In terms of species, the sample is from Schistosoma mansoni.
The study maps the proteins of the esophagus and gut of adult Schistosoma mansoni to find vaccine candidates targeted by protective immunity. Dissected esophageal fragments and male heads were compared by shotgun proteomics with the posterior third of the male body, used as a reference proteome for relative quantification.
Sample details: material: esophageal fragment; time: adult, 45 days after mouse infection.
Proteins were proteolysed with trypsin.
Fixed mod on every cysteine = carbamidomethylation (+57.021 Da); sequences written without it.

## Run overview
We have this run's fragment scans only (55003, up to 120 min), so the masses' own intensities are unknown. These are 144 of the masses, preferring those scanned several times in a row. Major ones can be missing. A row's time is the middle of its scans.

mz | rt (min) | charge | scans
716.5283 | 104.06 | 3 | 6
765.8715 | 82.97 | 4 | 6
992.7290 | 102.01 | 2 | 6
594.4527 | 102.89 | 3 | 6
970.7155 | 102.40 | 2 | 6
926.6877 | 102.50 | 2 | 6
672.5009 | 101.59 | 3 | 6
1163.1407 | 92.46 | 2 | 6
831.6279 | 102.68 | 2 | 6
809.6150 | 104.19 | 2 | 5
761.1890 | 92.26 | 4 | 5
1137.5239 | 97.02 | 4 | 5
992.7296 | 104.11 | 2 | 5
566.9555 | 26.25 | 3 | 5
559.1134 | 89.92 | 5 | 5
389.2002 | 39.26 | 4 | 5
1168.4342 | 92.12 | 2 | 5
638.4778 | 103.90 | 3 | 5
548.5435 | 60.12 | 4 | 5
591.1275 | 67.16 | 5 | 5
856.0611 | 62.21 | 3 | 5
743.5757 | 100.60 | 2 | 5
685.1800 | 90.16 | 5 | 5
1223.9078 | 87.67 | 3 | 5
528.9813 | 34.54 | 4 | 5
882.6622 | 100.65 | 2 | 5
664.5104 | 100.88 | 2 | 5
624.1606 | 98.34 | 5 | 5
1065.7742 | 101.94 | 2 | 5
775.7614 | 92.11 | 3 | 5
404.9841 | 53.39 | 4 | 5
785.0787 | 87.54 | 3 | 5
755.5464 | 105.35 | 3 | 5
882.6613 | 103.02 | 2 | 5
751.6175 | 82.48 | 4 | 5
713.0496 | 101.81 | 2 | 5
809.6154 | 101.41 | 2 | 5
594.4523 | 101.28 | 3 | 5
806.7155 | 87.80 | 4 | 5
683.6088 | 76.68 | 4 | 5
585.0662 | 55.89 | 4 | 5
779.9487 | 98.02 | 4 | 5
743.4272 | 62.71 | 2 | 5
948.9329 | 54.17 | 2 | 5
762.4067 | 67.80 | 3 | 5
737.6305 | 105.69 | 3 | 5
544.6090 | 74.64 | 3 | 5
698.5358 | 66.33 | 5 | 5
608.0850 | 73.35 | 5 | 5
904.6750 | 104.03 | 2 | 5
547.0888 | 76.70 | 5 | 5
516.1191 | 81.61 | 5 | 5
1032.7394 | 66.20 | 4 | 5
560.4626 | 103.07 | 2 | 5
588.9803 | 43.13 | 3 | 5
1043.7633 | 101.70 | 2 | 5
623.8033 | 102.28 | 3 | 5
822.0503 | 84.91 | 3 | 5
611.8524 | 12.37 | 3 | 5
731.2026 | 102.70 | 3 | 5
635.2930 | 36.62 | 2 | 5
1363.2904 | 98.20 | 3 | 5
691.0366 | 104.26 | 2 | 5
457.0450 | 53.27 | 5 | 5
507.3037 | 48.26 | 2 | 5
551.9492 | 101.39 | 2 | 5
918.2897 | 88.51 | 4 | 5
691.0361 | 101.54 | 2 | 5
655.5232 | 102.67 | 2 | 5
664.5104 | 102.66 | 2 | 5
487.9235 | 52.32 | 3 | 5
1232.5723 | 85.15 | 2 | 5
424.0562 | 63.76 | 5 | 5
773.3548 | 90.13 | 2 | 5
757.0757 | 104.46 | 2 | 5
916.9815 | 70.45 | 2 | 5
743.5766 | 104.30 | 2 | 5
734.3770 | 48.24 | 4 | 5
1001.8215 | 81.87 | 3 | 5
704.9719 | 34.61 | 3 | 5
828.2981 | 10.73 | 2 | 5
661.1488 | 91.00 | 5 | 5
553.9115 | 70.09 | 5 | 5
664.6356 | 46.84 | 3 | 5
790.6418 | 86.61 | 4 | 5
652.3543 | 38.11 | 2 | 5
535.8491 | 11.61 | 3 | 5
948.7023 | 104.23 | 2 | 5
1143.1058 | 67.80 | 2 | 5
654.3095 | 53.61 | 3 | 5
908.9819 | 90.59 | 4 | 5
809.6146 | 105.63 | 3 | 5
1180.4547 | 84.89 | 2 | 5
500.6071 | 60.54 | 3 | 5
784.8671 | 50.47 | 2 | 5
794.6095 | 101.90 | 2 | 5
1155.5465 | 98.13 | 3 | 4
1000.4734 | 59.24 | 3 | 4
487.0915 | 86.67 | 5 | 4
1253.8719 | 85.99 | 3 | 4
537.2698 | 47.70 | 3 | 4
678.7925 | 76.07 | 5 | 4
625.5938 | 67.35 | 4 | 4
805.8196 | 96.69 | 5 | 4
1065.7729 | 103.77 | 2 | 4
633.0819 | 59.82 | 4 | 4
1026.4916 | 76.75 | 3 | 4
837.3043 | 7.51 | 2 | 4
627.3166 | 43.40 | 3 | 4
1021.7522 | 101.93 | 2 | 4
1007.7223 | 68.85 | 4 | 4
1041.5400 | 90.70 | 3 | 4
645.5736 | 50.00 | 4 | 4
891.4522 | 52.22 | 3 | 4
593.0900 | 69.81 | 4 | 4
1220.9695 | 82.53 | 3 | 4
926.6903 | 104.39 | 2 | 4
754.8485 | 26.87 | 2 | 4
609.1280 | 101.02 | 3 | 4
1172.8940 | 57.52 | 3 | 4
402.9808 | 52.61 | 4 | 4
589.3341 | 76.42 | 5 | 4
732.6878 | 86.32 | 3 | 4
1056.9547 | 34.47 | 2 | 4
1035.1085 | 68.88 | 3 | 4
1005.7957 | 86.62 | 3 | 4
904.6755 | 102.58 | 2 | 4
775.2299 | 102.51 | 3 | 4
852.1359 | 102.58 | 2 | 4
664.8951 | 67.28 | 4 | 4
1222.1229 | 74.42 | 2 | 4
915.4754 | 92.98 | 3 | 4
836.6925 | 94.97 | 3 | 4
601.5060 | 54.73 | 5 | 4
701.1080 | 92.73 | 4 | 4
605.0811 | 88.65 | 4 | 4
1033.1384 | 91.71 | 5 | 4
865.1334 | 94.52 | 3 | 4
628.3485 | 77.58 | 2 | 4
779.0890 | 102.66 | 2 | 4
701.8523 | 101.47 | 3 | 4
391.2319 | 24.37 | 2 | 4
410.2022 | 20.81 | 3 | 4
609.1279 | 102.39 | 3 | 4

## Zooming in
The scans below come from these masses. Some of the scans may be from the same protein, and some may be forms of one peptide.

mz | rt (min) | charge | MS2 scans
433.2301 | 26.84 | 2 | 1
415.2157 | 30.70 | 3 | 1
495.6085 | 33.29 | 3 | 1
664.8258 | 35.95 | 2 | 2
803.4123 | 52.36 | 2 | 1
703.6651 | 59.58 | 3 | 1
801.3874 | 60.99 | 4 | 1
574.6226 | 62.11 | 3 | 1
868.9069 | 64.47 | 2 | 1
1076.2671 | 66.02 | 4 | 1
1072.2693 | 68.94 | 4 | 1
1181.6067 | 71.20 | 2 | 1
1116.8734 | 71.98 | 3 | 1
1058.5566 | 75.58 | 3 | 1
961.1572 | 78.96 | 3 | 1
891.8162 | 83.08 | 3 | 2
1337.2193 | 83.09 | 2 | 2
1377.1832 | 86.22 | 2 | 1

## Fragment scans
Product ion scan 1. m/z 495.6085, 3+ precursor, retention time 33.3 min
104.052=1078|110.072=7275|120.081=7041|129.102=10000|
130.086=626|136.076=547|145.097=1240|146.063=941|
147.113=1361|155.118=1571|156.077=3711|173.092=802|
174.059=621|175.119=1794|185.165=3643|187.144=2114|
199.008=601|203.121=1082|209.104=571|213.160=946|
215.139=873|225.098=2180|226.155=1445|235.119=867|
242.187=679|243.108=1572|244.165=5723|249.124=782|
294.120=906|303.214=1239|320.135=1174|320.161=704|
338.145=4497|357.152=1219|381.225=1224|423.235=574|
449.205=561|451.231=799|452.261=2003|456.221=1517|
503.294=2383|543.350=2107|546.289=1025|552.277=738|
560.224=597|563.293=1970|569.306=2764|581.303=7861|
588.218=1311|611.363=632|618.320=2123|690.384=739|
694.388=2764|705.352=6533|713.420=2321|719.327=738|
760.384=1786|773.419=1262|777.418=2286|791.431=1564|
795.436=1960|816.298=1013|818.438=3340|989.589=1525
Matches:
- LKTAFETIEAHPK - almost certain
Protein: Calpain (P27730)
Ion assignments:
104.052=1078 (unknown)|110.072=7275 (immonium H)|120.081=7041 (immonium F)|129.102=10000 (y1-H2O)|
130.086=626 (y1-NH3)|136.076=547 (unknown)|145.097=1240 (unknown)|146.063=941 (unknown)|
147.113=1361 (y1)|155.118=1571 (unknown)|156.077=3711 (unknown)|173.092=802 (unknown)|
174.059=621 (unknown)|175.119=1794 (unknown)|185.165=3643 (unknown)|187.144=2114 (unknown)|
199.008=601 (unknown)|203.121=1082 (unknown)|209.104=571 (unknown)|213.160=946 (unknown)|
215.139=873 (unknown)|225.098=2180 (unknown)|226.155=1445 (y2-H2O)|235.119=867 (unknown)|
242.187=679 (b2)|243.108=1572 (unknown)|244.165=5723 (y2)|249.124=782 (unknown)|
294.120=906 (unknown)|303.214=1239 (unknown)|320.135=1174 (int. EAH-H2O)|320.161=704 (int. TAF)|
338.145=4497 (int. EAH)|357.152=1219 (unknown)|381.225=1224 (y3)|423.235=574 (unknown)|
449.205=561 (int. TAFE)|451.231=799 (int. IEAH)|452.261=2003 (y4)|456.221=1517 (unknown)|
503.294=2383 (unknown)|543.350=2107 (unknown)|546.289=1025 (unknown)|552.277=738 (unknown)|
560.224=597 (unknown)|563.293=1970 (y5-H2O)|569.306=2764 (unknown)|581.303=7861 (y5)|
588.218=1311 (unknown)|611.363=632 (unknown)|618.320=2123 (unknown)|690.384=739 (b6)|
694.388=2764 (y6)|705.352=6533 (unknown)|713.420=2321 (unknown)|719.327=738 (unknown)|
760.384=1786 (unknown)|773.419=1262 (b7-H2O)|777.418=2286 (y7-H2O)|791.431=1564 (b7)|
795.436=1960 (y7)|816.298=1013 (unknown)|818.438=3340 (unknown)|989.589=1525 (unknown)

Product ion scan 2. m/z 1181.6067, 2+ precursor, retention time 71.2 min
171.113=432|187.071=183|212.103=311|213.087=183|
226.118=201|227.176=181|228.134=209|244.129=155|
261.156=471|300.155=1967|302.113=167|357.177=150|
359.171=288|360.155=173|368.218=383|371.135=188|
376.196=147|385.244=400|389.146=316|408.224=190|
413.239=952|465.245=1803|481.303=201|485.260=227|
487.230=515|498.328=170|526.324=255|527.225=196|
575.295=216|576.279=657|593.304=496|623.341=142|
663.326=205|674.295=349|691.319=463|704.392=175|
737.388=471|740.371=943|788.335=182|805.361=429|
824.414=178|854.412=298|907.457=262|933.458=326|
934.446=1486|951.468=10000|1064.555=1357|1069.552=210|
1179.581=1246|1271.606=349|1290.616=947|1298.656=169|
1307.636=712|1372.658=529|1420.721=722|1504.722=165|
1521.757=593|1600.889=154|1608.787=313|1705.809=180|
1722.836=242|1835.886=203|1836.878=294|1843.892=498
Matches:
- LGELLNNSTLQDIPNFQGFNK - almost certain
Protein: Calpain (P27730)
Ion assignments:
171.113=432 (b2)|187.071=183 (int. GE)|212.103=311 (int. PN)|213.087=183 (unknown)|
226.118=201 (unknown)|227.176=181 (int. LL)|228.134=209 (int. LN)|244.129=155 (y2-NH3)|
261.156=471 (y2)|300.155=1967 (b3)|302.113=167 (unknown)|357.177=150 (int. LQD)|
359.171=288 (int. PNF)|360.155=173 (unknown)|368.218=383 (unknown)|371.135=188 (unknown)|
376.196=147 (unknown)|385.244=400 (a4)|389.146=316 (unknown)|408.224=190 (y3)|
413.239=952 (b4)|465.245=1803 (y4)|481.303=201 (unknown)|485.260=227 (unknown)|
487.230=515 (int. PNFQ)|498.328=170 (a5)|526.324=255 (b5)|527.225=196 (unknown)|
575.295=216 (unknown)|576.279=657 (y5-NH3)|593.304=496 (y5)|623.341=142 (b6-NH3)|
663.326=205 (unknown)|674.295=349 (unknown)|691.319=463 (int. PNFQGF)|704.392=175 (unknown)|
737.388=471 (b7-NH3)|740.371=943 (y6)|788.335=182 (unknown)|805.361=429 (unknown)|
824.414=178 (b8-NH3)|854.412=298 (y7)|907.457=262 (unknown)|933.458=326 (unknown)|
934.446=1486 (y8-NH3)|951.468=10000 (y8)|1064.555=1357 (y9)|1069.552=210 (unknown)|
1179.581=1246 (y10)|1271.606=349 (unknown)|1290.616=947 (y11-NH3)|1298.656=169 (b12)|
1307.636=712 (y11)|1372.658=529 (unknown)|1420.721=722 (y12)|1504.722=165 (unknown)|
1521.757=593 (y13)|1600.889=154 (unknown)|1608.787=313 (y14)|1705.809=180 (y15-NH3)|
1722.836=242 (y15)|1835.886=203 (unknown)|1836.878=294 (y16)|1843.892=498 (unknown)
Apparently also in the isolation window: WDSMPDFLTSDTTYGSLSNVK/2 at m/z 1182.54, with b2 302.11, b3 389.15, y7 704.39, y10 1069.55, y12 1271.61, y13 1372.66

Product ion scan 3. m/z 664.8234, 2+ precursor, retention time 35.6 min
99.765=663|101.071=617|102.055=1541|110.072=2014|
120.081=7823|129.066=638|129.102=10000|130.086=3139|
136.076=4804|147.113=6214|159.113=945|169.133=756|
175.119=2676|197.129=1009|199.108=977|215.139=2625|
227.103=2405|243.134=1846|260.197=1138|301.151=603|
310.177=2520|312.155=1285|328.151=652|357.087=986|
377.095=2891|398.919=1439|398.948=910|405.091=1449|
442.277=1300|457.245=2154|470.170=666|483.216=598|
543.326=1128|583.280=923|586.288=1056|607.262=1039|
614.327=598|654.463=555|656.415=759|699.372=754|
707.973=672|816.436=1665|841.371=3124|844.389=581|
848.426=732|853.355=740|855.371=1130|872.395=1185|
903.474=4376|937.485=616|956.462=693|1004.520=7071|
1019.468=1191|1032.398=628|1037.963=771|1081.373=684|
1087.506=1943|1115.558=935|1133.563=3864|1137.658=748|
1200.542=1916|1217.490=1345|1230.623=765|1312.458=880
Matches:
- KDEQELEFYK - almost certain
Protein: 26S proteasome regulatory subunit 6B (G4V9B5)
Ion assignments:
99.765=663 (unknown)|101.071=617 (immonium Q)|102.055=1541 (immonium E)|110.072=2014 (unknown)|
120.081=7823 (immonium F)|129.066=638 (unknown)|129.102=10000 (y1-H2O)|130.086=3139 (y1-NH3)|
136.076=4804 (immonium Y)|147.113=6214 (y1)|159.113=945 (unknown)|169.133=756 (unknown)|
175.119=2676 (unknown)|197.129=1009 (unknown)|199.108=977 (unknown)|215.139=2625 (unknown)|
227.103=2405 (b2-NH3)|243.134=1846 (unknown)|260.197=1138 (unknown)|301.151=603 (unknown)|
310.177=2520 (y2)|312.155=1285 (unknown)|328.151=652 (unknown)|357.087=986 (unknown)|
377.095=2891 (unknown)|398.919=1439 (unknown)|398.948=910 (unknown)|405.091=1449 (unknown)|
442.277=1300 (unknown)|457.245=2154 (y3)|470.170=666 (unknown)|483.216=598 (b4-H2O)|
543.326=1128 (unknown)|583.280=923 (unknown)|586.288=1056 (y4)|607.262=1039 (unknown)|
614.327=598 (unknown)|654.463=555 (unknown)|656.415=759 (unknown)|699.372=754 (y5)|
707.973=672 (unknown)|816.436=1665 (unknown)|841.371=3124 (unknown)|844.389=581 (unknown)|
848.426=732 (unknown)|853.355=740 (unknown)|855.371=1130 (b7-NH3)|872.395=1185 (b7)|
903.474=4376 (unknown)|937.485=616 (unknown)|956.462=693 (unknown)|1004.520=7071 (unknown)|
1019.468=1191 (b8)|1032.398=628 (unknown)|1037.963=771 (unknown)|1081.373=684 (unknown)|
1087.506=1943 (unknown)|1115.558=935 (unknown)|1133.563=3864 (unknown)|1137.658=748 (unknown)|
1200.542=1916 (y9)|1217.490=1345 (unknown)|1230.623=765 (unknown)|1312.458=880 (unknown)
Apparently also in the isolation window: VPETSCITPAVR/2 at m/z 665.35, with y1 175.12, b2 197.13, y4 442.28, y5 543.33, y7 816.44, y8 903.47, y9 1004.52, y10 1133.56, y11 1230.62

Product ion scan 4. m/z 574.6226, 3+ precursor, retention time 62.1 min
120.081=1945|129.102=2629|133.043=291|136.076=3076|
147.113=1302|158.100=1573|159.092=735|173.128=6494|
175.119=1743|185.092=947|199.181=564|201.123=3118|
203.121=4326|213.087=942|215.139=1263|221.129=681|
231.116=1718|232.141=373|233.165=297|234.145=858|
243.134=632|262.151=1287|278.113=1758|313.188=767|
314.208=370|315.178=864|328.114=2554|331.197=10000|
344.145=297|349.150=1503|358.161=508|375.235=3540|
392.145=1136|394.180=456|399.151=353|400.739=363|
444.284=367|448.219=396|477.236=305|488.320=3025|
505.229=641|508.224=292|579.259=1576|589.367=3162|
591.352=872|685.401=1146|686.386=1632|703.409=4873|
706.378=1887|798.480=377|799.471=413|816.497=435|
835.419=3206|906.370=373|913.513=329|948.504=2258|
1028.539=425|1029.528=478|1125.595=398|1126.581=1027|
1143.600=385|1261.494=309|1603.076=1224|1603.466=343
Matches:
- MVYNAPDDLNTLLSR - almost certain
Protein: Calpain (P27730)
Ion assignments:
120.081=1945 (unknown)|129.102=2629 (unknown)|133.043=291 (unknown)|136.076=3076 (immonium Y)|
147.113=1302 (unknown)|158.100=1573 (unknown)|159.092=735 (unknown)|173.128=6494 (unknown)|
175.119=1743 (y1)|185.092=947 (unknown)|199.181=564 (unknown)|201.123=3118 (unknown)|
203.121=4326 (a2)|213.087=942 (unknown)|215.139=1263 (unknown)|221.129=681 (unknown)|
231.116=1718 (b2)|232.141=373 (unknown)|233.165=297 (unknown)|234.145=858 (unknown)|
243.134=632 (unknown)|262.151=1287 (y2)|278.113=1758 (unknown)|313.188=767 (unknown)|
314.208=370 (int. LLS)|315.178=864 (unknown)|328.114=2554 (int. PDD)|331.197=10000 (unknown)|
344.145=297 (int. DDL)|349.150=1503 (int. YNA)|358.161=508 (unknown)|375.235=3540 (y3)|
392.145=1136 (unknown)|394.180=456 (b3)|399.151=353 (int. APDD)|400.739=363 (unknown)|
444.284=367 (unknown)|448.219=396 (int. VYNA)|477.236=305 (unknown)|488.320=3025 (y4)|
505.229=641 (unknown)|508.224=292 (b4)|579.259=1576 (b5)|589.367=3162 (y5)|
591.352=872 (unknown)|685.401=1146 (y6-H2O)|686.386=1632 (y6-NH3)|703.409=4873 (y6)|
706.378=1887 (unknown)|798.480=377 (y7-H2O)|799.471=413 (y7-NH3)|816.497=435 (y7)|
835.419=3206 (unknown)|906.370=373 (b8)|913.513=329 (y8-H2O)|948.504=2258 (unknown)|
1028.539=425 (y9-H2O)|1029.528=478 (y9-NH3)|1125.595=398 (y10-H2O)|1126.581=1027 (y10-NH3)|
1143.600=385 (y10)|1261.494=309 (unknown)|1603.076=1224 (unknown)|1603.466=343 (unknown)

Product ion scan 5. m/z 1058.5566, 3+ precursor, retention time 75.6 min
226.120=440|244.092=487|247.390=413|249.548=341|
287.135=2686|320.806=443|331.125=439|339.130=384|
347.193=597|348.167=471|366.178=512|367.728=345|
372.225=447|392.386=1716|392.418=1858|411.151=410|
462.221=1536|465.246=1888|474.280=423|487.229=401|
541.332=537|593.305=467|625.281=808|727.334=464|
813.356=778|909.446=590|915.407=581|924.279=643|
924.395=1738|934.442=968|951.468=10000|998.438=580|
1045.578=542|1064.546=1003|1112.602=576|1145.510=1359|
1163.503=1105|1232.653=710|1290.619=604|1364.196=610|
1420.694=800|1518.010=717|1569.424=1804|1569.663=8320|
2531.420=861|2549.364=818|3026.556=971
Compared with scan 2, this peptide measures about 811.45 Da heavier. Shared peaks include scan 2's y4, y5, y8 and y9.
Matches:
- TNAINAVKLGELLNNSTLQDIPNFQGFNK - about even
Protein: Calpain (P27730), if the peptide is right
Ion assignments:
226.120=440 (unknown)|244.092=487 (unknown)|247.390=413 (unknown)|249.548=341 (unknown)|
287.135=2686 (b3)|320.806=443 (unknown)|331.125=439 (unknown)|339.130=384 (unknown)|
347.193=597 (unknown)|348.167=471 (unknown)|366.178=512 (unknown)|367.728=345 (unknown)|
372.225=447 (unknown)|392.386=1716 (unknown)|392.418=1858 (unknown)|411.151=410 (unknown)|
462.221=1536 (unknown)|465.246=1888 (y4)|474.280=423 (unknown)|487.229=401 (int. PNFQ)|
541.332=537 (unknown)|593.305=467 (y5)|625.281=808 (unknown)|727.334=464 (unknown)|
813.356=778 (unknown)|909.446=590 (unknown)|915.407=581 (unknown)|924.279=643 (unknown)|
924.395=1738 (unknown)|934.442=968 (y8-NH3)|951.468=10000 (y8)|998.438=580 (unknown)|
1045.578=542 (unknown)|1064.546=1003 (y9)|1112.602=576 (unknown)|1145.510=1359 (unknown)|
1163.503=1105 (unknown)|1232.653=710 (unknown)|1290.619=604 (y11-NH3)|1364.196=610 (unknown)|
1420.694=800 (unknown)|1518.010=717 (unknown)|1569.424=1804 (unknown)|1569.663=8320 (unknown)|
2531.420=861 (unknown)|2549.364=818 (unknown)|3026.556=971 (unknown)

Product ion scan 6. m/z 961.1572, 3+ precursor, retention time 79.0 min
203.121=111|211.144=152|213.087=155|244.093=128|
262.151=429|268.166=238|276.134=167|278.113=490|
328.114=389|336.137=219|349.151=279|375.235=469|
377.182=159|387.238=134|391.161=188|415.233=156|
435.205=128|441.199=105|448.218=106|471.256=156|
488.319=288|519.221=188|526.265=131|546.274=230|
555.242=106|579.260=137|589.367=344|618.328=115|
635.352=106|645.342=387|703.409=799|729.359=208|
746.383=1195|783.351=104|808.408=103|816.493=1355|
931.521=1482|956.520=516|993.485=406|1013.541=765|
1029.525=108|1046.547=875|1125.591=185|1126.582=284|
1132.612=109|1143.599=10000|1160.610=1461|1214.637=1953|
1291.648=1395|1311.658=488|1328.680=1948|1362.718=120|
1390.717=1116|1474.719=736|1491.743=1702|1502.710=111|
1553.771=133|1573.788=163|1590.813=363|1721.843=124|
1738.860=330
Against scan 4, the neutral mass is about 1159.60 Da heavier. Shared peaks include scan 4's y2, y3, y4, y5, y6, y7 and y10. Shifted by that mass: scan 4's b2 to 1390.72 (b13 here), b3 to 1553.77 (b14 here), b5 to 1738.86 (b16 here).
Matches:
- KVGADFQPIGFMVYNAPDDLNTLLSR - almost certain
Protein: Calpain (P27730)
Ion assignments:
203.121=111 (unknown)|211.144=152 (b2-NH3)|213.087=155 (int. PD)|244.093=128 (int. GAD)|
262.151=429 (y2)|268.166=238 (b3-NH3)|276.134=167 (int. FQ)|278.113=490 (int. YN)|
328.114=389 (int. PDD)|336.137=219 (int. GFM)|349.151=279 (int. YNA)|375.235=469 (y3)|
377.182=159 (int. VYN)|387.238=134 (unknown)|391.161=188 (int. DFQ)|415.233=156 (int. PIGF)|
435.205=128 (int. GFMV)|441.199=105 (int. PDDL)|448.218=106 (int. VYNA)|471.256=156 (b5)|
488.319=288 (y4)|519.221=188 (unknown)|526.265=131 (unknown)|546.274=230 (int. PIGFM)|
555.242=106 (int. PDDLN)|579.260=137 (unknown)|589.367=344 (y5)|618.328=115 (b6)|
635.352=106 (unknown)|645.342=387 (int. PIGFMV)|703.409=799 (y6)|729.359=208 (b7-NH3)|
746.383=1195 (b7)|783.351=104 (unknown)|808.408=103 (unknown)|816.493=1355 (y7)|
931.521=1482 (y8)|956.520=516 (b9)|993.485=406 (unknown)|1013.541=765 (b10)|
1029.525=108 (y9-NH3)|1046.547=875 (y9)|1125.591=185 (y10-H2O)|1126.582=284 (y10-NH3)|
1132.612=109 (a11)|1143.599=10000 (y10)|1160.610=1461 (b11)|1214.637=1953 (y11)|
1291.648=1395 (b12)|1311.658=488 (y12-NH3)|1328.680=1948 (y12)|1362.718=120 (a13)|
1390.717=1116 (b13)|1474.719=736 (y13-NH3)|1491.743=1702 (y13)|1502.710=111 (unknown)|
1553.771=133 (b14)|1573.788=163 (y14-NH3)|1590.813=363 (y14)|1721.843=124 (y15)|
1738.860=330 (b16)

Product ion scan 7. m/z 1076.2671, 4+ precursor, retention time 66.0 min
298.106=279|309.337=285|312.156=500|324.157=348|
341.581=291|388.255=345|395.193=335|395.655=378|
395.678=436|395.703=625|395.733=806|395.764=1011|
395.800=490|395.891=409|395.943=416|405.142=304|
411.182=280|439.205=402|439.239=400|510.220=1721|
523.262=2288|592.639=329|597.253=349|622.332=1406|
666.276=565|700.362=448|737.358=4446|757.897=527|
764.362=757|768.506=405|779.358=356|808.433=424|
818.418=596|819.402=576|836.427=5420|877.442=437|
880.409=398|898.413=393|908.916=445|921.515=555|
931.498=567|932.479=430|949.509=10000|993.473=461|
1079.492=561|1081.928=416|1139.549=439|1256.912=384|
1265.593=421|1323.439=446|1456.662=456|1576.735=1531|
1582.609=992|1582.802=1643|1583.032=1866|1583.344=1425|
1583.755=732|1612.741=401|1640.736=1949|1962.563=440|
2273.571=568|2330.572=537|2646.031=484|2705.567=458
Matches:
- HSNALVDVLPPEADSSITMLQADEKPDVSYSDIGGM[Oxidation]DIQK - highly likely
Protein: 26S proteasome regulatory subunit 6B (G4V9B5)
Ion assignments:
298.106=279 (unknown)|309.337=285 (unknown)|312.156=500 (int. PDV)|324.157=348 (int. PPE)|
341.581=291 (unknown)|388.255=345 (y3)|395.193=335 (int. PPEA)|395.655=378 (unknown)|
395.678=436 (unknown)|395.703=625 (unknown)|395.733=806 (unknown)|395.764=1011 (unknown)|
395.800=490 (unknown)|395.891=409 (unknown)|395.943=416 (unknown)|405.142=304 (unknown)|
411.182=280 (unknown)|439.205=402 (unknown)|439.239=400 (unknown)|510.220=1721 (int. PPEAD)|
523.262=2288 (b5)|592.639=329 (unknown)|597.253=349 (int. PPEADS)|622.332=1406 (b6)|
666.276=565 (unknown)|700.362=448 (y7-CH4SO)|737.358=4446 (b7)|757.897=527 (unknown)|
764.362=757 (y7)|768.506=405 (unknown)|779.358=356 (unknown)|808.433=424 (a8)|
818.418=596 (b8-H2O)|819.402=576 (b8-NH3)|836.427=5420 (b8)|877.442=437 (y8)|
880.409=398 (unknown)|898.413=393 (unknown)|908.916=445 (unknown)|921.515=555 (a9)|
931.498=567 (b9-H2O)|932.479=430 (b9-NH3)|949.509=10000 (b9)|993.473=461 (unknown)|
1079.492=561 (unknown)|1081.928=416 (unknown)|1139.549=439 (unknown)|1256.912=384 (unknown)|
1265.593=421 (y12-CH4SO)|1323.439=446 (unknown)|1456.662=456 (unknown)|1576.735=1531 (unknown)|
1582.609=992 (unknown)|1582.802=1643 (unknown)|1583.032=1866 (unknown)|1583.344=1425 (unknown)|
1583.755=732 (unknown)|1612.741=401 (unknown)|1640.736=1949 (y15)|1962.563=440 (unknown)|
2273.571=568 (unknown)|2330.572=537 (unknown)|2646.031=484 (unknown)|2705.567=458 (unknown)

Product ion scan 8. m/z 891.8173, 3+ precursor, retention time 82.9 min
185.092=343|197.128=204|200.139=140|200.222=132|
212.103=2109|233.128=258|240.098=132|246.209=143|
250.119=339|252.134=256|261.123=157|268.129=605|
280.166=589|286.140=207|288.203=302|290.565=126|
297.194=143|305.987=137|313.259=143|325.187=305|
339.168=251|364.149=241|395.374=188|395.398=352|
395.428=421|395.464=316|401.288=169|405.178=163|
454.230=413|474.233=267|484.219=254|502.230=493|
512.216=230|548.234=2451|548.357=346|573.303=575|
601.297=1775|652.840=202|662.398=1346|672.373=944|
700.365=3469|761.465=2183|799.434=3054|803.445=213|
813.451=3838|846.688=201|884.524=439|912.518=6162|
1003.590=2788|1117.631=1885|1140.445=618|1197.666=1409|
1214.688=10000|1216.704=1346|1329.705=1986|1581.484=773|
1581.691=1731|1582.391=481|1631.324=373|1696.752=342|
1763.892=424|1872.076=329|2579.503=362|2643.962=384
Matches:
- VPPGSYVVIPSTFDPNIEVNFILR - almost certain
Protein: Calpain (P27730)
Ion assignments:
185.092=343 (int. PS)|197.128=204 (b2)|200.139=140 (unknown)|200.222=132 (unknown)|
212.103=2109 (int. PN)|233.128=258 (unknown)|240.098=132 (unknown)|246.209=143 (unknown)|
250.119=339 (unknown)|252.134=256 (int. PPG)|261.123=157 (unknown)|268.129=605 (int. PST-H2O)|
280.166=589 (unknown)|286.140=207 (int. PST)|288.203=302 (y2)|290.565=126 (unknown)|
297.194=143 (unknown)|305.987=137 (unknown)|313.259=143 (unknown)|325.187=305 (int. PNI)|
339.168=251 (int. PPGS)|364.149=241 (int. TFD)|395.374=188 (unknown)|395.398=352 (unknown)|
395.428=421 (unknown)|395.464=316 (unknown)|401.288=169 (y3)|405.178=163 (int. PGSY)|
454.230=413 (int. PNIE)|474.233=267 (unknown)|484.219=254 (unknown)|502.230=493 (int. PPGSY)|
512.216=230 (unknown)|548.234=2451 (int. PSTFD)|548.357=346 (y4)|573.303=575 (a6)|
601.297=1775 (b6)|652.840=202 (unknown)|662.398=1346 (y5)|672.373=944 (a7)|
700.365=3469 (b7)|761.465=2183 (y6)|799.434=3054 (b8)|803.445=213 (unknown)|
813.451=3838 (unknown)|846.688=201 (unknown)|884.524=439 (a9)|912.518=6162 (b9)|
1003.590=2788 (y8)|1117.631=1885 (y9)|1140.445=618 (unknown)|1197.666=1409 (unknown)|
1214.688=10000 (y10)|1216.704=1346 (unknown)|1329.705=1986 (y11)|1581.484=773 (unknown)|
1581.691=1731 (unknown)|1582.391=481 (unknown)|1631.324=373 (unknown)|1696.752=342 (unknown)|
1763.892=424 (unknown)|1872.076=329 (unknown)|2579.503=362 (unknown)|2643.962=384 (unknown)

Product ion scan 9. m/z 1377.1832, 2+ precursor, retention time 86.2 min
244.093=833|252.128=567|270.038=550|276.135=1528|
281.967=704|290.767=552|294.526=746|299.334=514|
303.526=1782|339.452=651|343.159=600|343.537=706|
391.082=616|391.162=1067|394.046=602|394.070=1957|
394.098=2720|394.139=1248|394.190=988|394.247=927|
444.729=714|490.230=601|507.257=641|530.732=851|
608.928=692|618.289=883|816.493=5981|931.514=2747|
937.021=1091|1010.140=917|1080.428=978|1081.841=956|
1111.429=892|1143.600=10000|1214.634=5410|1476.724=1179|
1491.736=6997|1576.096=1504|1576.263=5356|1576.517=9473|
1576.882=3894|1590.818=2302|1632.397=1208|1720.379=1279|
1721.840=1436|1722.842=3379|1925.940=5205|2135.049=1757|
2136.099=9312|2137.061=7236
Compared with scan 6, this peptide measures about 128.10 Da lighter. Shared peaks include that scan's y7, y8, y10, y11, y13, y14 and y15. Moved by the same mass: that scan's b5 to 343.16 (b4 here), b6 to 490.23 (b5 here), b7 to 618.29 (b6 here).
Matches:
- VGADFQPIGFMVYNAPDDLNTLLSR - highly likely
Protein: Calpain (P27730)
Ion assignments:
244.093=833 (int. GAD)|252.128=567 (unknown)|270.038=550 (unknown)|276.135=1528 (int. FQ)|
281.967=704 (unknown)|290.767=552 (unknown)|294.526=746 (unknown)|299.334=514 (unknown)|
303.526=1782 (unknown)|339.452=651 (unknown)|343.159=600 (b4)|343.537=706 (unknown)|
391.082=616 (unknown)|391.162=1067 (int. DFQ)|394.046=602 (unknown)|394.070=1957 (unknown)|
394.098=2720 (unknown)|394.139=1248 (unknown)|394.190=988 (unknown)|394.247=927 (unknown)|
444.729=714 (unknown)|490.230=601 (b5)|507.257=641 (unknown)|530.732=851 (unknown)|
608.928=692 (unknown)|618.289=883 (b6)|816.493=5981 (y7)|931.514=2747 (y8)|
937.021=1091 (unknown)|1010.140=917 (unknown)|1080.428=978 (unknown)|1081.841=956 (unknown)|
1111.429=892 (unknown)|1143.600=10000 (y10)|1214.634=5410 (y11)|1476.724=1179 (unknown)|
1491.736=6997 (y13)|1576.096=1504 (unknown)|1576.263=5356 (unknown)|1576.517=9473 (unknown)|
1576.882=3894 (unknown)|1590.818=2302 (y14)|1632.397=1208 (unknown)|1720.379=1279 (unknown)|
1721.840=1436 (y15)|1722.842=3379 (unknown)|1925.940=5205 (y17)|2135.049=1757 (unknown)|
2136.099=9312 (y19)|2137.061=7236 (unknown)

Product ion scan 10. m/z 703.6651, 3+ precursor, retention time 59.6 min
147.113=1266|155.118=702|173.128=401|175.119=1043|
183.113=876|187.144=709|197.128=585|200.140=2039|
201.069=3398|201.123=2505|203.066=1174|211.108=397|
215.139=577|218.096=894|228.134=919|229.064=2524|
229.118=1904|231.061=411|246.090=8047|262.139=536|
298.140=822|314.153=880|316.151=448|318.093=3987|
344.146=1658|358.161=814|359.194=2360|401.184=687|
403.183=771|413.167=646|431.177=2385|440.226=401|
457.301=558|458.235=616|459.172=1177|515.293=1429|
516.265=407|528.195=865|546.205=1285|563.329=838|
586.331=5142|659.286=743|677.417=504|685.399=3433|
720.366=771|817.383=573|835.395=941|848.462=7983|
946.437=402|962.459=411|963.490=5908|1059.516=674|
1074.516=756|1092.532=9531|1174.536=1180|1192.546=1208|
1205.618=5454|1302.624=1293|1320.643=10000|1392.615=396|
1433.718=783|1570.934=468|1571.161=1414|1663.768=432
Matches:
- MNLSDDIDLEDYVARPDK - almost certain
Protein: 26S proteasome regulatory subunit 6B (G4V9B5)
Ion assignments:
147.113=1266 (y1)|155.118=702 (unknown)|173.128=401 (int. LS-CO)|175.119=1043 (unknown)|
183.113=876 (int. LS-H2O)|187.144=709 (unknown)|197.128=585 (unknown)|200.140=2039 (int. NL-CO)|
201.069=3398 (unknown)|201.123=2505 (int. LS)|203.066=1174 (int. SD)|211.108=397 (unknown)|
215.139=577 (unknown)|218.096=894 (a2)|228.134=919 (int. NL)|229.064=2524 (b2-NH3)|
229.118=1904 (int. DI)|231.061=411 (int. DD)|246.090=8047 (b2)|262.139=536 (y2)|
298.140=822 (int. LSD-H2O)|314.153=880 (unknown)|316.151=448 (int. LSD)|318.093=3987 (int. SDD)|
344.146=1658 (int. DDI)|358.161=814 (int. DLE)|359.194=2360 (y3)|401.184=687 (unknown)|
403.183=771 (unknown)|413.167=646 (unknown)|431.177=2385 (int. LSDD)|440.226=401 (int. ARPD)|
457.301=558 (unknown)|458.235=616 (unknown)|459.172=1177 (int. DDID)|515.293=1429 (y4)|
516.265=407 (unknown)|528.195=865 (unknown)|546.205=1285 (unknown)|563.329=838 (unknown)|
586.331=5142 (y5)|659.286=743 (unknown)|677.417=504 (unknown)|685.399=3433 (y6)|
720.366=771 (unknown)|817.383=573 (unknown)|835.395=941 (unknown)|848.462=7983 (y7)|
946.437=402 (unknown)|962.459=411 (unknown)|963.490=5908 (y8)|1059.516=674 (unknown)|
1074.516=756 (y9-H2O)|1092.532=9531 (y9)|1174.536=1180 (unknown)|1192.546=1208 (unknown)|
1205.618=5454 (y10)|1302.624=1293 (y11-H2O)|1320.643=10000 (y11)|1392.615=396 (unknown)|
1433.718=783 (y12)|1570.934=468 (unknown)|1571.161=1414 (unknown)|1663.768=432 (y14)

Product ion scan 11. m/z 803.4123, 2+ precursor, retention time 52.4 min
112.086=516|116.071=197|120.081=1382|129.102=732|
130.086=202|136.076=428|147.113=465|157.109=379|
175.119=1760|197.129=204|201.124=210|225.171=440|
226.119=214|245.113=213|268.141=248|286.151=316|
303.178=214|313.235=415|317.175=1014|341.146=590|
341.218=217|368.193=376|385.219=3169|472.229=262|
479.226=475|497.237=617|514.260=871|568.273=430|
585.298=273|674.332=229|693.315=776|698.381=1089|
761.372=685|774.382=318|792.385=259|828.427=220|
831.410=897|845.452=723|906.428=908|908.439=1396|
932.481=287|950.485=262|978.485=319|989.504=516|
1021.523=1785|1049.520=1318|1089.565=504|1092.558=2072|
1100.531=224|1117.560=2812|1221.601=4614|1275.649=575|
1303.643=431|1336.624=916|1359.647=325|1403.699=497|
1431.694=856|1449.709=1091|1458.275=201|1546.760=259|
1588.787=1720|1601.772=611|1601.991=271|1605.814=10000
Matches:
- RLDEAIFSGQWQR - almost certain
Protein: Calpain (P27730)
Ion assignments:
112.086=516 (immonium R-NH3)|116.071=197 (unknown)|120.081=1382 (immonium F)|129.102=732 (unknown)|
130.086=202 (unknown)|136.076=428 (unknown)|147.113=465 (unknown)|157.109=379 (y1-H2O)|
175.119=1760 (y1)|197.129=204 (unknown)|201.124=210 (unknown)|225.171=440 (unknown)|
226.119=214 (unknown)|245.113=213 (unknown)|268.141=248 (unknown)|286.151=316 (y2-NH3)|
303.178=214 (y2)|313.235=415 (unknown)|317.175=1014 (unknown)|341.146=590 (unknown)|
341.218=217 (unknown)|368.193=376 (b3-NH3)|385.219=3169 (b3)|472.229=262 (y3-NH3)|
479.226=475 (unknown)|497.237=617 (b4-NH3)|514.260=871 (b4)|568.273=430 (b5-NH3)|
585.298=273 (b5)|674.332=229 (y5)|693.315=776 (unknown)|698.381=1089 (b6)|
761.372=685 (y6)|774.382=318 (unknown)|792.385=259 (unknown)|828.427=220 (b7-NH3)|
831.410=897 (unknown)|845.452=723 (b7)|906.428=908 (unknown)|908.439=1396 (y7)|
932.481=287 (b8)|950.485=262 (unknown)|978.485=319 (unknown)|989.504=516 (b9)|
1021.523=1785 (y8)|1049.520=1318 (unknown)|1089.565=504 (a10)|1092.558=2072 (y9)|
1100.531=224 (b10-NH3)|1117.560=2812 (b10)|1221.601=4614 (y10)|1275.649=575 (a11)|
1303.643=431 (b11)|1336.624=916 (y11)|1359.647=325 (unknown)|1403.699=497 (a12)|
1431.694=856 (b12)|1449.709=1091 (y12)|1458.275=201 (unknown)|1546.760=259 (unknown)|
1588.787=1720 (unknown)|1601.772=611 (unknown)|1601.991=271 (unknown)|1605.814=10000 (precursor)

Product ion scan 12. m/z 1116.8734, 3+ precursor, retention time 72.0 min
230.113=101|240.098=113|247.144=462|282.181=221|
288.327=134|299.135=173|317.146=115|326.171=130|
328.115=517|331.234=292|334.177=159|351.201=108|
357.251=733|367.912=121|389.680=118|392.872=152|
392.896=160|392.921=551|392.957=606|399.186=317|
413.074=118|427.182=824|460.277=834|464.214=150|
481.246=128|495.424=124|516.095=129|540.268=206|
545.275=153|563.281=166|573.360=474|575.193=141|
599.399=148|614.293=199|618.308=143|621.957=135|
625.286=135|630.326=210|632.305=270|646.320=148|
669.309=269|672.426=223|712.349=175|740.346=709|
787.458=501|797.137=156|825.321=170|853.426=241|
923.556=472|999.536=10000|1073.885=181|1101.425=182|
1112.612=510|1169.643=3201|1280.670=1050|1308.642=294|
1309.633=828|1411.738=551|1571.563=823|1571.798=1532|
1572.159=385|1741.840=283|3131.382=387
Matches:
- VFSQTSITEQELDEDNTNQGLPDDVIEALK - highly likely
Protein: Calpain (P27730)
Ion assignments:
230.113=101 (int. QT)|240.098=113 (unknown)|247.144=462 (b2)|282.181=221 (unknown)|
288.327=134 (unknown)|299.135=173 (int. SQT-H2O)|317.146=115 (int. SQT)|326.171=130 (int. LPD)|
328.115=517 (int. PDD)|331.234=292 (y3)|334.177=159 (b3)|351.201=108 (unknown)|
357.251=733 (unknown)|367.912=121 (unknown)|389.680=118 (unknown)|392.872=152 (unknown)|
392.896=160 (unknown)|392.921=551 (unknown)|392.957=606 (unknown)|399.186=317 (unknown)|
413.074=118 (unknown)|427.182=824 (int. PDDV)|460.277=834 (y4)|464.214=150 (int. FSQT)|
481.246=128 (unknown)|495.424=124 (unknown)|516.095=129 (unknown)|540.268=206 (int. PDDVI)|
545.275=153 (b5-H2O)|563.281=166 (b5)|573.360=474 (y5)|575.193=141 (unknown)|
599.399=148 (unknown)|614.293=199 (unknown)|618.308=143 (unknown)|621.957=135 (unknown)|
625.286=135 (unknown)|630.326=210 (unknown)|632.305=270 (b6-H2O)|646.320=148 (unknown)|
669.309=269 (int. PDDVIE)|672.426=223 (y6)|712.349=175 (unknown)|740.346=709 (unknown)|
787.458=501 (y7)|797.137=156 (unknown)|825.321=170 (unknown)|853.426=241 (unknown)|
923.556=472 (unknown)|999.536=10000 (y9)|1073.885=181 (unknown)|1101.425=182 (unknown)|
1112.612=510 (y10)|1169.643=3201 (y11)|1280.670=1050 (y12-NH3)|1308.642=294 (unknown)|
1309.633=828 (unknown)|1411.738=551 (y13)|1571.563=823 (unknown)|1571.798=1532 (unknown)|
1572.159=385 (unknown)|1741.840=283 (y16)|3131.382=387 (unknown)

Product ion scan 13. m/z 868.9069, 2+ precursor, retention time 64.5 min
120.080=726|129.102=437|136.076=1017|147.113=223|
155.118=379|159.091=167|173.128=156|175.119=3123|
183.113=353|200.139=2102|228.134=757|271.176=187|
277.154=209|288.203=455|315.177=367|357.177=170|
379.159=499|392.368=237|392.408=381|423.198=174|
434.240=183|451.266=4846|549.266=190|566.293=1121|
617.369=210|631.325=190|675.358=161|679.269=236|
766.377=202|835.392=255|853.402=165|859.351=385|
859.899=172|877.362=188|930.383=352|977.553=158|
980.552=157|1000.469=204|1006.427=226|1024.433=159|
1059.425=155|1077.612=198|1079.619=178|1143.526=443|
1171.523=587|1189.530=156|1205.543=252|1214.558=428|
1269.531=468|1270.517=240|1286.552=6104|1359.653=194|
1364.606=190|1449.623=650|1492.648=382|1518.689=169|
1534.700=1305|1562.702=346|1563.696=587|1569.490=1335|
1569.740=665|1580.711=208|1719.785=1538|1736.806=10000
Matches:
- NIEGTSLFSAEDYLR + a sodium ion in place of a proton (+21.982 Da) (site open) - highly likely
Protein: Calpain (P27730)
Ion assignments:
120.080=726 (immonium F)|129.102=437 (unknown)|136.076=1017 (immonium Y)|147.113=223 (unknown)|
155.118=379 (unknown)|159.091=167 (unknown)|173.128=156 (unknown)|175.119=3123 (y1)|
183.113=353 (unknown)|200.139=2102 (a2)|228.134=757 (b2)|271.176=187 (y2-NH3)|
277.154=209 (int. YL)|288.203=455 (y2)|315.177=367 (unknown)|357.177=170 (unknown)|
379.159=499 (b3)|392.368=237 (unknown)|392.408=381 (unknown)|423.198=174 (unknown)|
434.240=183 (y3-NH3)|451.266=4846 (y3)|549.266=190 (y4-NH3)|566.293=1121 (y4)|
617.369=210 (unknown)|631.325=190 (unknown)|675.358=161 (unknown)|679.269=236 (unknown)|
766.377=202 (y6)|835.392=255 (y7-H2O)|853.402=165 (y7)|859.351=385 (unknown)|
859.899=172 (precursor-H2O^2)|877.362=188 (unknown)|930.383=352 (unknown)|977.553=158 (unknown)|
980.552=157 (unknown)|1000.469=204 (y8)|1006.427=226 (unknown)|1024.433=159 (unknown)|
1059.425=155 (unknown)|1077.612=198 (unknown)|1079.619=178 (unknown)|1143.526=443 (a11)|
1171.523=587 (b11)|1189.530=156 (unknown)|1205.543=252 (unknown)|1214.558=428 (unknown)|
1269.531=468 (b12-NH3)|1270.517=240 (unknown)|1286.552=6104 (b12)|1359.653=194 (unknown)|
1364.606=190 (unknown)|1449.623=650 (b13)|1492.648=382 (y13-NH3)|1518.689=169 (unknown)|
1534.700=1305 (a14)|1562.702=346 (b14)|1563.696=587 (b14 M+1)|1569.490=1335 (unknown)|
1569.740=665 (unknown)|1580.711=208 (unknown)|1719.785=1538 (unknown)|1736.806=10000 (precursor)

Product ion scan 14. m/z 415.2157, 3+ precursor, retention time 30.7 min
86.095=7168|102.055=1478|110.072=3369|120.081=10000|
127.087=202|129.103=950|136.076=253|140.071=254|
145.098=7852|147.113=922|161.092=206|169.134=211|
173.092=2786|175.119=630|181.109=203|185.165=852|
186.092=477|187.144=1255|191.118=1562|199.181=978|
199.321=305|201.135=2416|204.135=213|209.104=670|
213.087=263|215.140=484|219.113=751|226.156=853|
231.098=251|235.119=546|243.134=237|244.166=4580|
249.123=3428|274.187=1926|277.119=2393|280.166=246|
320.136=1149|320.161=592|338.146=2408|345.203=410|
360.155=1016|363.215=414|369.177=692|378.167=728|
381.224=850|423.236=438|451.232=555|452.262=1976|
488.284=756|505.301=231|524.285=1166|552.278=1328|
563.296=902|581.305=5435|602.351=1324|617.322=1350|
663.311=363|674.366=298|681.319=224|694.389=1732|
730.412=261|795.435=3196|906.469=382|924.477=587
Compared with scan 1, this peptide measures about 241.18 Da lighter. Recurring here: that scan's y1, y2, y3, y4, y5, y6 and y7.
Matches:
- TAFETIEAHPK - almost certain
Protein: Calpain (P27730)
Ion assignments:
86.095=7168 (immonium L/I)|102.055=1478 (immonium E)|110.072=3369 (immonium H)|120.081=10000 (immonium F)|
127.087=202 (unknown)|129.103=950 (y1-H2O)|136.076=253 (unknown)|140.071=254 (unknown)|
145.098=7852 (a2)|147.113=922 (y1)|161.092=206 (unknown)|169.134=211 (unknown)|
173.092=2786 (b2)|175.119=630 (unknown)|181.109=203 (int. AH-CO)|185.165=852 (unknown)|
186.092=477 (unknown)|187.144=1255 (int. TI-CO)|191.118=1562 (y3^2)|199.181=978 (unknown)|
199.321=305 (unknown)|201.135=2416 (unknown)|204.135=213 (unknown)|209.104=670 (int. AH)|
213.087=263 (int. ET-H2O)|215.140=484 (int. TI)|219.113=751 (int. AF)|226.156=853 (y2-H2O)|
231.098=251 (int. ET)|235.119=546 (int. HP)|243.134=237 (int. IE)|244.166=4580 (y2)|
249.123=3428 (int. FE-CO)|274.187=1926 (unknown)|277.119=2393 (int. FE)|280.166=246 (unknown)|
320.136=1149 (int. EAH-H2O)|320.161=592 (b3)|338.146=2408 (int. EAH)|345.203=410 (unknown)|
360.155=1016 (int. FET-H2O)|363.215=414 (y3-H2O)|369.177=692 (unknown)|378.167=728 (int. FET)|
381.224=850 (y3)|423.236=438 (unknown)|451.232=555 (int. IEAH)|452.262=1976 (y4)|
488.284=756 (unknown)|505.301=231 (unknown)|524.285=1166 (unknown)|552.278=1328 (unknown)|
563.296=902 (y5-H2O)|581.305=5435 (y5)|602.351=1324 (unknown)|617.322=1350 (unknown)|
663.311=363 (unknown)|674.366=298 (unknown)|681.319=224 (unknown)|694.389=1732 (y6)|
730.412=261 (unknown)|795.435=3196 (y7)|906.469=382 (y8-H2O)|924.477=587 (y8)

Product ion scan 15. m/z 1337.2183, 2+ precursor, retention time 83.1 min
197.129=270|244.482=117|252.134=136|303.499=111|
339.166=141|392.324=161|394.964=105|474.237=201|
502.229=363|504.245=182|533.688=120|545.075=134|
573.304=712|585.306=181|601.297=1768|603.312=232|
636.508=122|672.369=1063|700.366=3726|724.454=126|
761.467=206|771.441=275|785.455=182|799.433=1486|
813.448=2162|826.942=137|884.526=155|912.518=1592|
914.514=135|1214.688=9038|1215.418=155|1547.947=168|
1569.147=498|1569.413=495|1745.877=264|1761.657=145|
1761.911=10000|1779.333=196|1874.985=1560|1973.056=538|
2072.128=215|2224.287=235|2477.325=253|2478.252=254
The same neutral mass as scan 8, in a different charge state and at about the same time. Shared peaks include scan 8's b2, b6, b7, b8, b9, y6 and y10.
Matches:
- VPPGSYVVIPSTFDPNIEVNFILR - highly likely
Protein: Calpain (P27730)
Ion assignments:
197.129=270 (b2)|244.482=117 (unknown)|252.134=136 (int. PPG)|303.499=111 (unknown)|
339.166=141 (int. PPGS)|392.324=161 (unknown)|394.964=105 (unknown)|474.237=201 (unknown)|
502.229=363 (int. PPGSY)|504.245=182 (int. PGSYV)|533.688=120 (unknown)|545.075=134 (unknown)|
573.304=712 (a6)|585.306=181 (unknown)|601.297=1768 (b6)|603.312=232 (int. PGSYVV)|
636.508=122 (unknown)|672.369=1063 (a7)|700.366=3726 (b7)|724.454=126 (unknown)|
761.467=206 (y6)|771.441=275 (a8)|785.455=182 (unknown)|799.433=1486 (b8)|
813.448=2162 (unknown)|826.942=137 (unknown)|884.526=155 (a9)|912.518=1592 (b9)|
914.514=135 (unknown)|1214.688=9038 (y10)|1215.418=155 (unknown)|1547.947=168 (unknown)|
1569.147=498 (unknown)|1569.413=495 (unknown)|1745.877=264 (unknown)|1761.657=145 (unknown)|
1761.911=10000 (y15)|1779.333=196 (unknown)|1874.985=1560 (y16)|1973.056=538 (unknown)|
2072.128=215 (unknown)|2224.287=235 (unknown)|2477.325=253 (y22)|2478.252=254 (unknown)

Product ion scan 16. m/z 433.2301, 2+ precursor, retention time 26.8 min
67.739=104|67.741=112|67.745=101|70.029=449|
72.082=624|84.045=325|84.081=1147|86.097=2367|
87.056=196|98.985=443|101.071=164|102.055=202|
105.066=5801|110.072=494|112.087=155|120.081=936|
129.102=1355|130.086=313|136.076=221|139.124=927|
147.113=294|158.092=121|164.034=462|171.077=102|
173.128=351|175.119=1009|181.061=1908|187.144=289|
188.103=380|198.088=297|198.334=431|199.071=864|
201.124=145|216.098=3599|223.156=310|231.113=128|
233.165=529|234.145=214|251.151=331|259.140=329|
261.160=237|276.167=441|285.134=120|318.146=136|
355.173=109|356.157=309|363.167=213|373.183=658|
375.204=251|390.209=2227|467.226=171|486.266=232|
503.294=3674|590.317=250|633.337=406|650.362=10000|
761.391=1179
Matches:
- SQFINTR - almost certain
Protein: Calpain (P27730)
Ion assignments:
67.739=104 (unknown)|67.741=112 (unknown)|67.745=101 (unknown)|70.029=449 (unknown)|
72.082=624 (unknown)|84.045=325 (immonium Q-NH3)|84.081=1147 (unknown)|86.097=2367 (immonium L/I)|
87.056=196 (immonium N)|98.985=443 (unknown)|101.071=164 (immonium Q)|102.055=202 (unknown)|
105.066=5801 (unknown)|110.072=494 (unknown)|112.087=155 (immonium R-NH3)|120.081=936 (immonium F)|
129.102=1355 (unknown)|130.086=313 (unknown)|136.076=221 (unknown)|139.124=927 (unknown)|
147.113=294 (unknown)|158.092=121 (y1-NH3)|164.034=462 (unknown)|171.077=102 (unknown)|
173.128=351 (unknown)|175.119=1009 (y1)|181.061=1908 (unknown)|187.144=289 (unknown)|
188.103=380 (a2)|198.088=297 (b2-H2O)|198.334=431 (unknown)|199.071=864 (b2-NH3)|
201.124=145 (unknown)|216.098=3599 (b2)|223.156=310 (unknown)|231.113=128 (unknown)|
233.165=529 (int. FI-CO)|234.145=214 (unknown)|251.151=331 (unknown)|259.140=329 (y2-NH3)|
261.160=237 (int. FI)|276.167=441 (y2)|285.134=120 (unknown)|318.146=136 (unknown)|
355.173=109 (unknown)|356.157=309 (unknown)|363.167=213 (b3)|373.183=658 (y3-NH3)|
375.204=251 (int. FIN)|390.209=2227 (y3)|467.226=171 (unknown)|486.266=232 (y4-NH3)|
503.294=3674 (y4)|590.317=250 (unknown)|633.337=406 (y5-NH3)|650.362=10000 (y5)|
761.391=1179 (y6-NH3)

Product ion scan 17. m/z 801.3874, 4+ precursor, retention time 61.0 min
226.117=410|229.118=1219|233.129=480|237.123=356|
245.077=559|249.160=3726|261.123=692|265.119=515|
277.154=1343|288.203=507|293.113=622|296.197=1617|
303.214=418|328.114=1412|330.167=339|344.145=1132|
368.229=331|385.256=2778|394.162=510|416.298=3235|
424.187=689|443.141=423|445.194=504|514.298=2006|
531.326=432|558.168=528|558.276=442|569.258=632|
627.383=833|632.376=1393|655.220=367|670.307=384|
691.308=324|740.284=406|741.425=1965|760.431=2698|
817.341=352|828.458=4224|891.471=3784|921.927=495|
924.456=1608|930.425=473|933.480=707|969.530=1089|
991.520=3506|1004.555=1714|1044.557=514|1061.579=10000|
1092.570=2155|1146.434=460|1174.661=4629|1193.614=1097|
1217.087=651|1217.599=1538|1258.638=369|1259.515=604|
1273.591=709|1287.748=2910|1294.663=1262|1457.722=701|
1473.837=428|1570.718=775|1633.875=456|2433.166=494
Matches:
- ITVEDPDPDDDDNKCSVLIGLMQTDIRK - almost certain
Protein: Calpain (P27730)
Ion assignments:
226.117=410 (unknown)|229.118=1219 (int. VE)|233.129=480 (unknown)|237.123=356 (unknown)|
245.077=559 (int. ED)|249.160=3726 (unknown)|261.123=692 (unknown)|265.119=515 (unknown)|
277.154=1343 (unknown)|288.203=507 (unknown)|293.113=622 (unknown)|296.197=1617 (b3-H2O)|
303.214=418 (y2)|328.114=1412 (int. DPD)|330.167=339 (int. TVE)|344.145=1132 (int. VED)|
368.229=331 (unknown)|385.256=2778 (unknown)|394.162=510 (unknown)|416.298=3235 (y3)|
424.187=689 (unknown)|443.141=423 (int. DPDD)|445.194=504 (int. TVED)|514.298=2006 (y4-NH3)|
531.326=432 (y4)|558.168=528 (int. PDDDD)|558.276=442 (b5)|569.258=632 (unknown)|
627.383=833 (unknown)|632.376=1393 (y5)|655.220=367 (int. PDPDDD)|670.307=384 (unknown)|
691.308=324 (unknown)|740.284=406 (unknown)|741.425=1965 (unknown)|760.431=2698 (y6)|
817.341=352 (unknown)|828.458=4224 (unknown)|891.471=3784 (y7)|921.927=495 (unknown)|
924.456=1608 (unknown)|930.425=473 (unknown)|933.480=707 (unknown)|969.530=1089 (unknown)|
991.520=3506 (unknown)|1004.555=1714 (y8)|1044.557=514 (y9-NH3)|1061.579=10000 (y9)|
1092.570=2155 (unknown)|1146.434=460 (unknown)|1174.661=4629 (y10)|1193.614=1097 (unknown)|
1217.087=651 (y21^2)|1217.599=1538 (y21^2 M+1)|1258.638=369 (unknown)|1259.515=604 (unknown)|
1273.591=709 (unknown)|1287.748=2910 (y11)|1294.663=1262 (unknown)|1457.722=701 (unknown)|
1473.837=428 (y13)|1570.718=775 (unknown)|1633.875=456 (y14)|2433.166=494 (y21)

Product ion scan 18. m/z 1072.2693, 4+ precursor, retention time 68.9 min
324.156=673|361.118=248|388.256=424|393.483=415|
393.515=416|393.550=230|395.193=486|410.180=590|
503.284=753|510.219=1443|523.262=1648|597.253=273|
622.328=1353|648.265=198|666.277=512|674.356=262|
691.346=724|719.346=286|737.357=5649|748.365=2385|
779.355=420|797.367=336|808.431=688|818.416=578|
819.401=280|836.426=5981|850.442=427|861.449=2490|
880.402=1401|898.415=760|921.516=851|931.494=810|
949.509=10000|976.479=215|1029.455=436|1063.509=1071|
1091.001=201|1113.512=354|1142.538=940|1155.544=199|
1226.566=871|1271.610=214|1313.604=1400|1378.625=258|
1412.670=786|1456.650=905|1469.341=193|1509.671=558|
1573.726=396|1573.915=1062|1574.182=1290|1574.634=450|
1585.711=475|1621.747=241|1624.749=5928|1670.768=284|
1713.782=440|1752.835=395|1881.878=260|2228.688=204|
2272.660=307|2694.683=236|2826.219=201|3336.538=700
Against scan 7, the neutral mass is about 15.99 Da lighter. Shared peaks include scan 7's b5, b6, b7, b8, b9 and y3. Moved by the same mass: scan 7's y7 to 748.37, y8 to 861.45, y15 to 1624.75.
Matches:
- HSNALVDVLPPEADSSITMLQADEKPDVSYSDIGGMDIQK - highly likely
Protein: 26S proteasome regulatory subunit 6B (G4V9B5)
Ion assignments:
324.156=673 (int. PPE)|361.118=248 (int. GGMD)|388.256=424 (y3)|393.483=415 (unknown)|
393.515=416 (unknown)|393.550=230 (unknown)|395.193=486 (int. PPEA)|410.180=590 (b4)|
503.284=753 (y4)|510.219=1443 (int. PPEAD)|523.262=1648 (b5)|597.253=273 (int. PPEADS)|
622.328=1353 (b6)|648.265=198 (unknown)|666.277=512 (unknown)|674.356=262 (unknown)|
691.346=724 (y6)|719.346=286 (b7-H2O)|737.357=5649 (b7)|748.365=2385 (y7)|
779.355=420 (unknown)|797.367=336 (unknown)|808.431=688 (a8)|818.416=578 (b8-H2O)|
819.401=280 (b8-NH3)|836.426=5981 (b8)|850.442=427 (unknown)|861.449=2490 (y8)|
880.402=1401 (unknown)|898.415=760 (unknown)|921.516=851 (a9)|931.494=810 (b9-H2O)|
949.509=10000 (b9)|976.479=215 (y9)|1029.455=436 (unknown)|1063.509=1071 (y10)|
1091.001=201 (unknown)|1113.512=354 (unknown)|1142.538=940 (b32^3)|1155.544=199 (unknown)|
1226.566=871 (y11)|1271.610=214 (unknown)|1313.604=1400 (y12)|1378.625=258 (unknown)|
1412.670=786 (y13)|1456.650=905 (unknown)|1469.341=193 (unknown)|1509.671=558 (unknown)|
1573.726=396 (unknown)|1573.915=1062 (unknown)|1574.182=1290 (unknown)|1574.634=450 (unknown)|
1585.711=475 (unknown)|1621.747=241 (unknown)|1624.749=5928 (y15)|1670.768=284 (unknown)|
1713.782=440 (unknown)|1752.835=395 (y16)|1881.878=260 (y17)|2228.688=204 (unknown)|
2272.660=307 (unknown)|2694.683=236 (unknown)|2826.219=201 (unknown)|3336.538=700 (unknown)

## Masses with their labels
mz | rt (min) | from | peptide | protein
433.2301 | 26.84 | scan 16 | SQFINTR | Calpain (P27730)
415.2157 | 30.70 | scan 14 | TAFETIEAHPK | Calpain (P27730)
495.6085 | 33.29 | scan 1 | LKTAFETIEAHPK | Calpain (P27730)
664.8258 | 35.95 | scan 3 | KDEQELEFYK | 26S proteasome regulatory subunit 6B (G4V9B5)
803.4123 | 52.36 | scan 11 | RLDEAIFSGQWQR | Calpain (P27730)
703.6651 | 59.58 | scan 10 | MNLSDDIDLEDYVARPDK | 26S proteasome regulatory subunit 6B (G4V9B5)
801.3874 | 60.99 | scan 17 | ITVEDPDPDDDDNKCSVLIGLMQTDIRK | Calpain (P27730)
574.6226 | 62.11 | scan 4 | MVYNAPDDLNTLLSR | Calpain (P27730)
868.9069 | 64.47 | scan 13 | NIEGTSLFSAEDYLR with a sodium ion in place of a proton (+21.982 Da); the site is not settled | Calpain (P27730)
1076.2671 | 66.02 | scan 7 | HSNALVDVLPPEADSSITMLQADEKPDVSYSDIGGM[Oxidation]DIQK | 26S proteasome regulatory subunit 6B (G4V9B5)
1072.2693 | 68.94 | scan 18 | HSNALVDVLPPEADSSITMLQADEKPDVSYSDIGGMDIQK | 26S proteasome regulatory subunit 6B (G4V9B5)
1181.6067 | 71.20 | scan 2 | LGELLNNSTLQDIPNFQGFNK | Calpain (P27730)
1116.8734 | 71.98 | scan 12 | VFSQTSITEQELDEDNTNQGLPDDVIEALK | Calpain (P27730)
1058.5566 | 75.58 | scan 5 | TNAINAVKLGELLNNSTLQDIPNFQGFNK (uncertain) | Calpain (P27730), if the peptide is right
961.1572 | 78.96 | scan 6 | KVGADFQPIGFMVYNAPDDLNTLLSR | Calpain (P27730)
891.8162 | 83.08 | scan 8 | VPPGSYVVIPSTFDPNIEVNFILR | Calpain (P27730)
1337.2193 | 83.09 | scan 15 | VPPGSYVVIPSTFDPNIEVNFILR | Calpain (P27730)
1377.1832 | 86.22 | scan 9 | VGADFQPIGFMVYNAPDDLNTLLSR | Calpain (P27730)

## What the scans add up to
- Scans 1, 2, 4, 6, 8, 9, 11, 12, 13, 14, 15, 16 and 17: 12 peptides of Calpain (P27730). These scans cover residues 412-424, 446-499, 511-517, 525-578, 610-630 and 726-753 of its 758 residues. Scan 5 may belong here too.
- Scans 3, 7, 10 and 18: 3 peptides of 26S proteasome regulatory subunit 6B (G4V9B5). These scans cover residues 132-171, 349-366 and 406-415 of its 415 residues.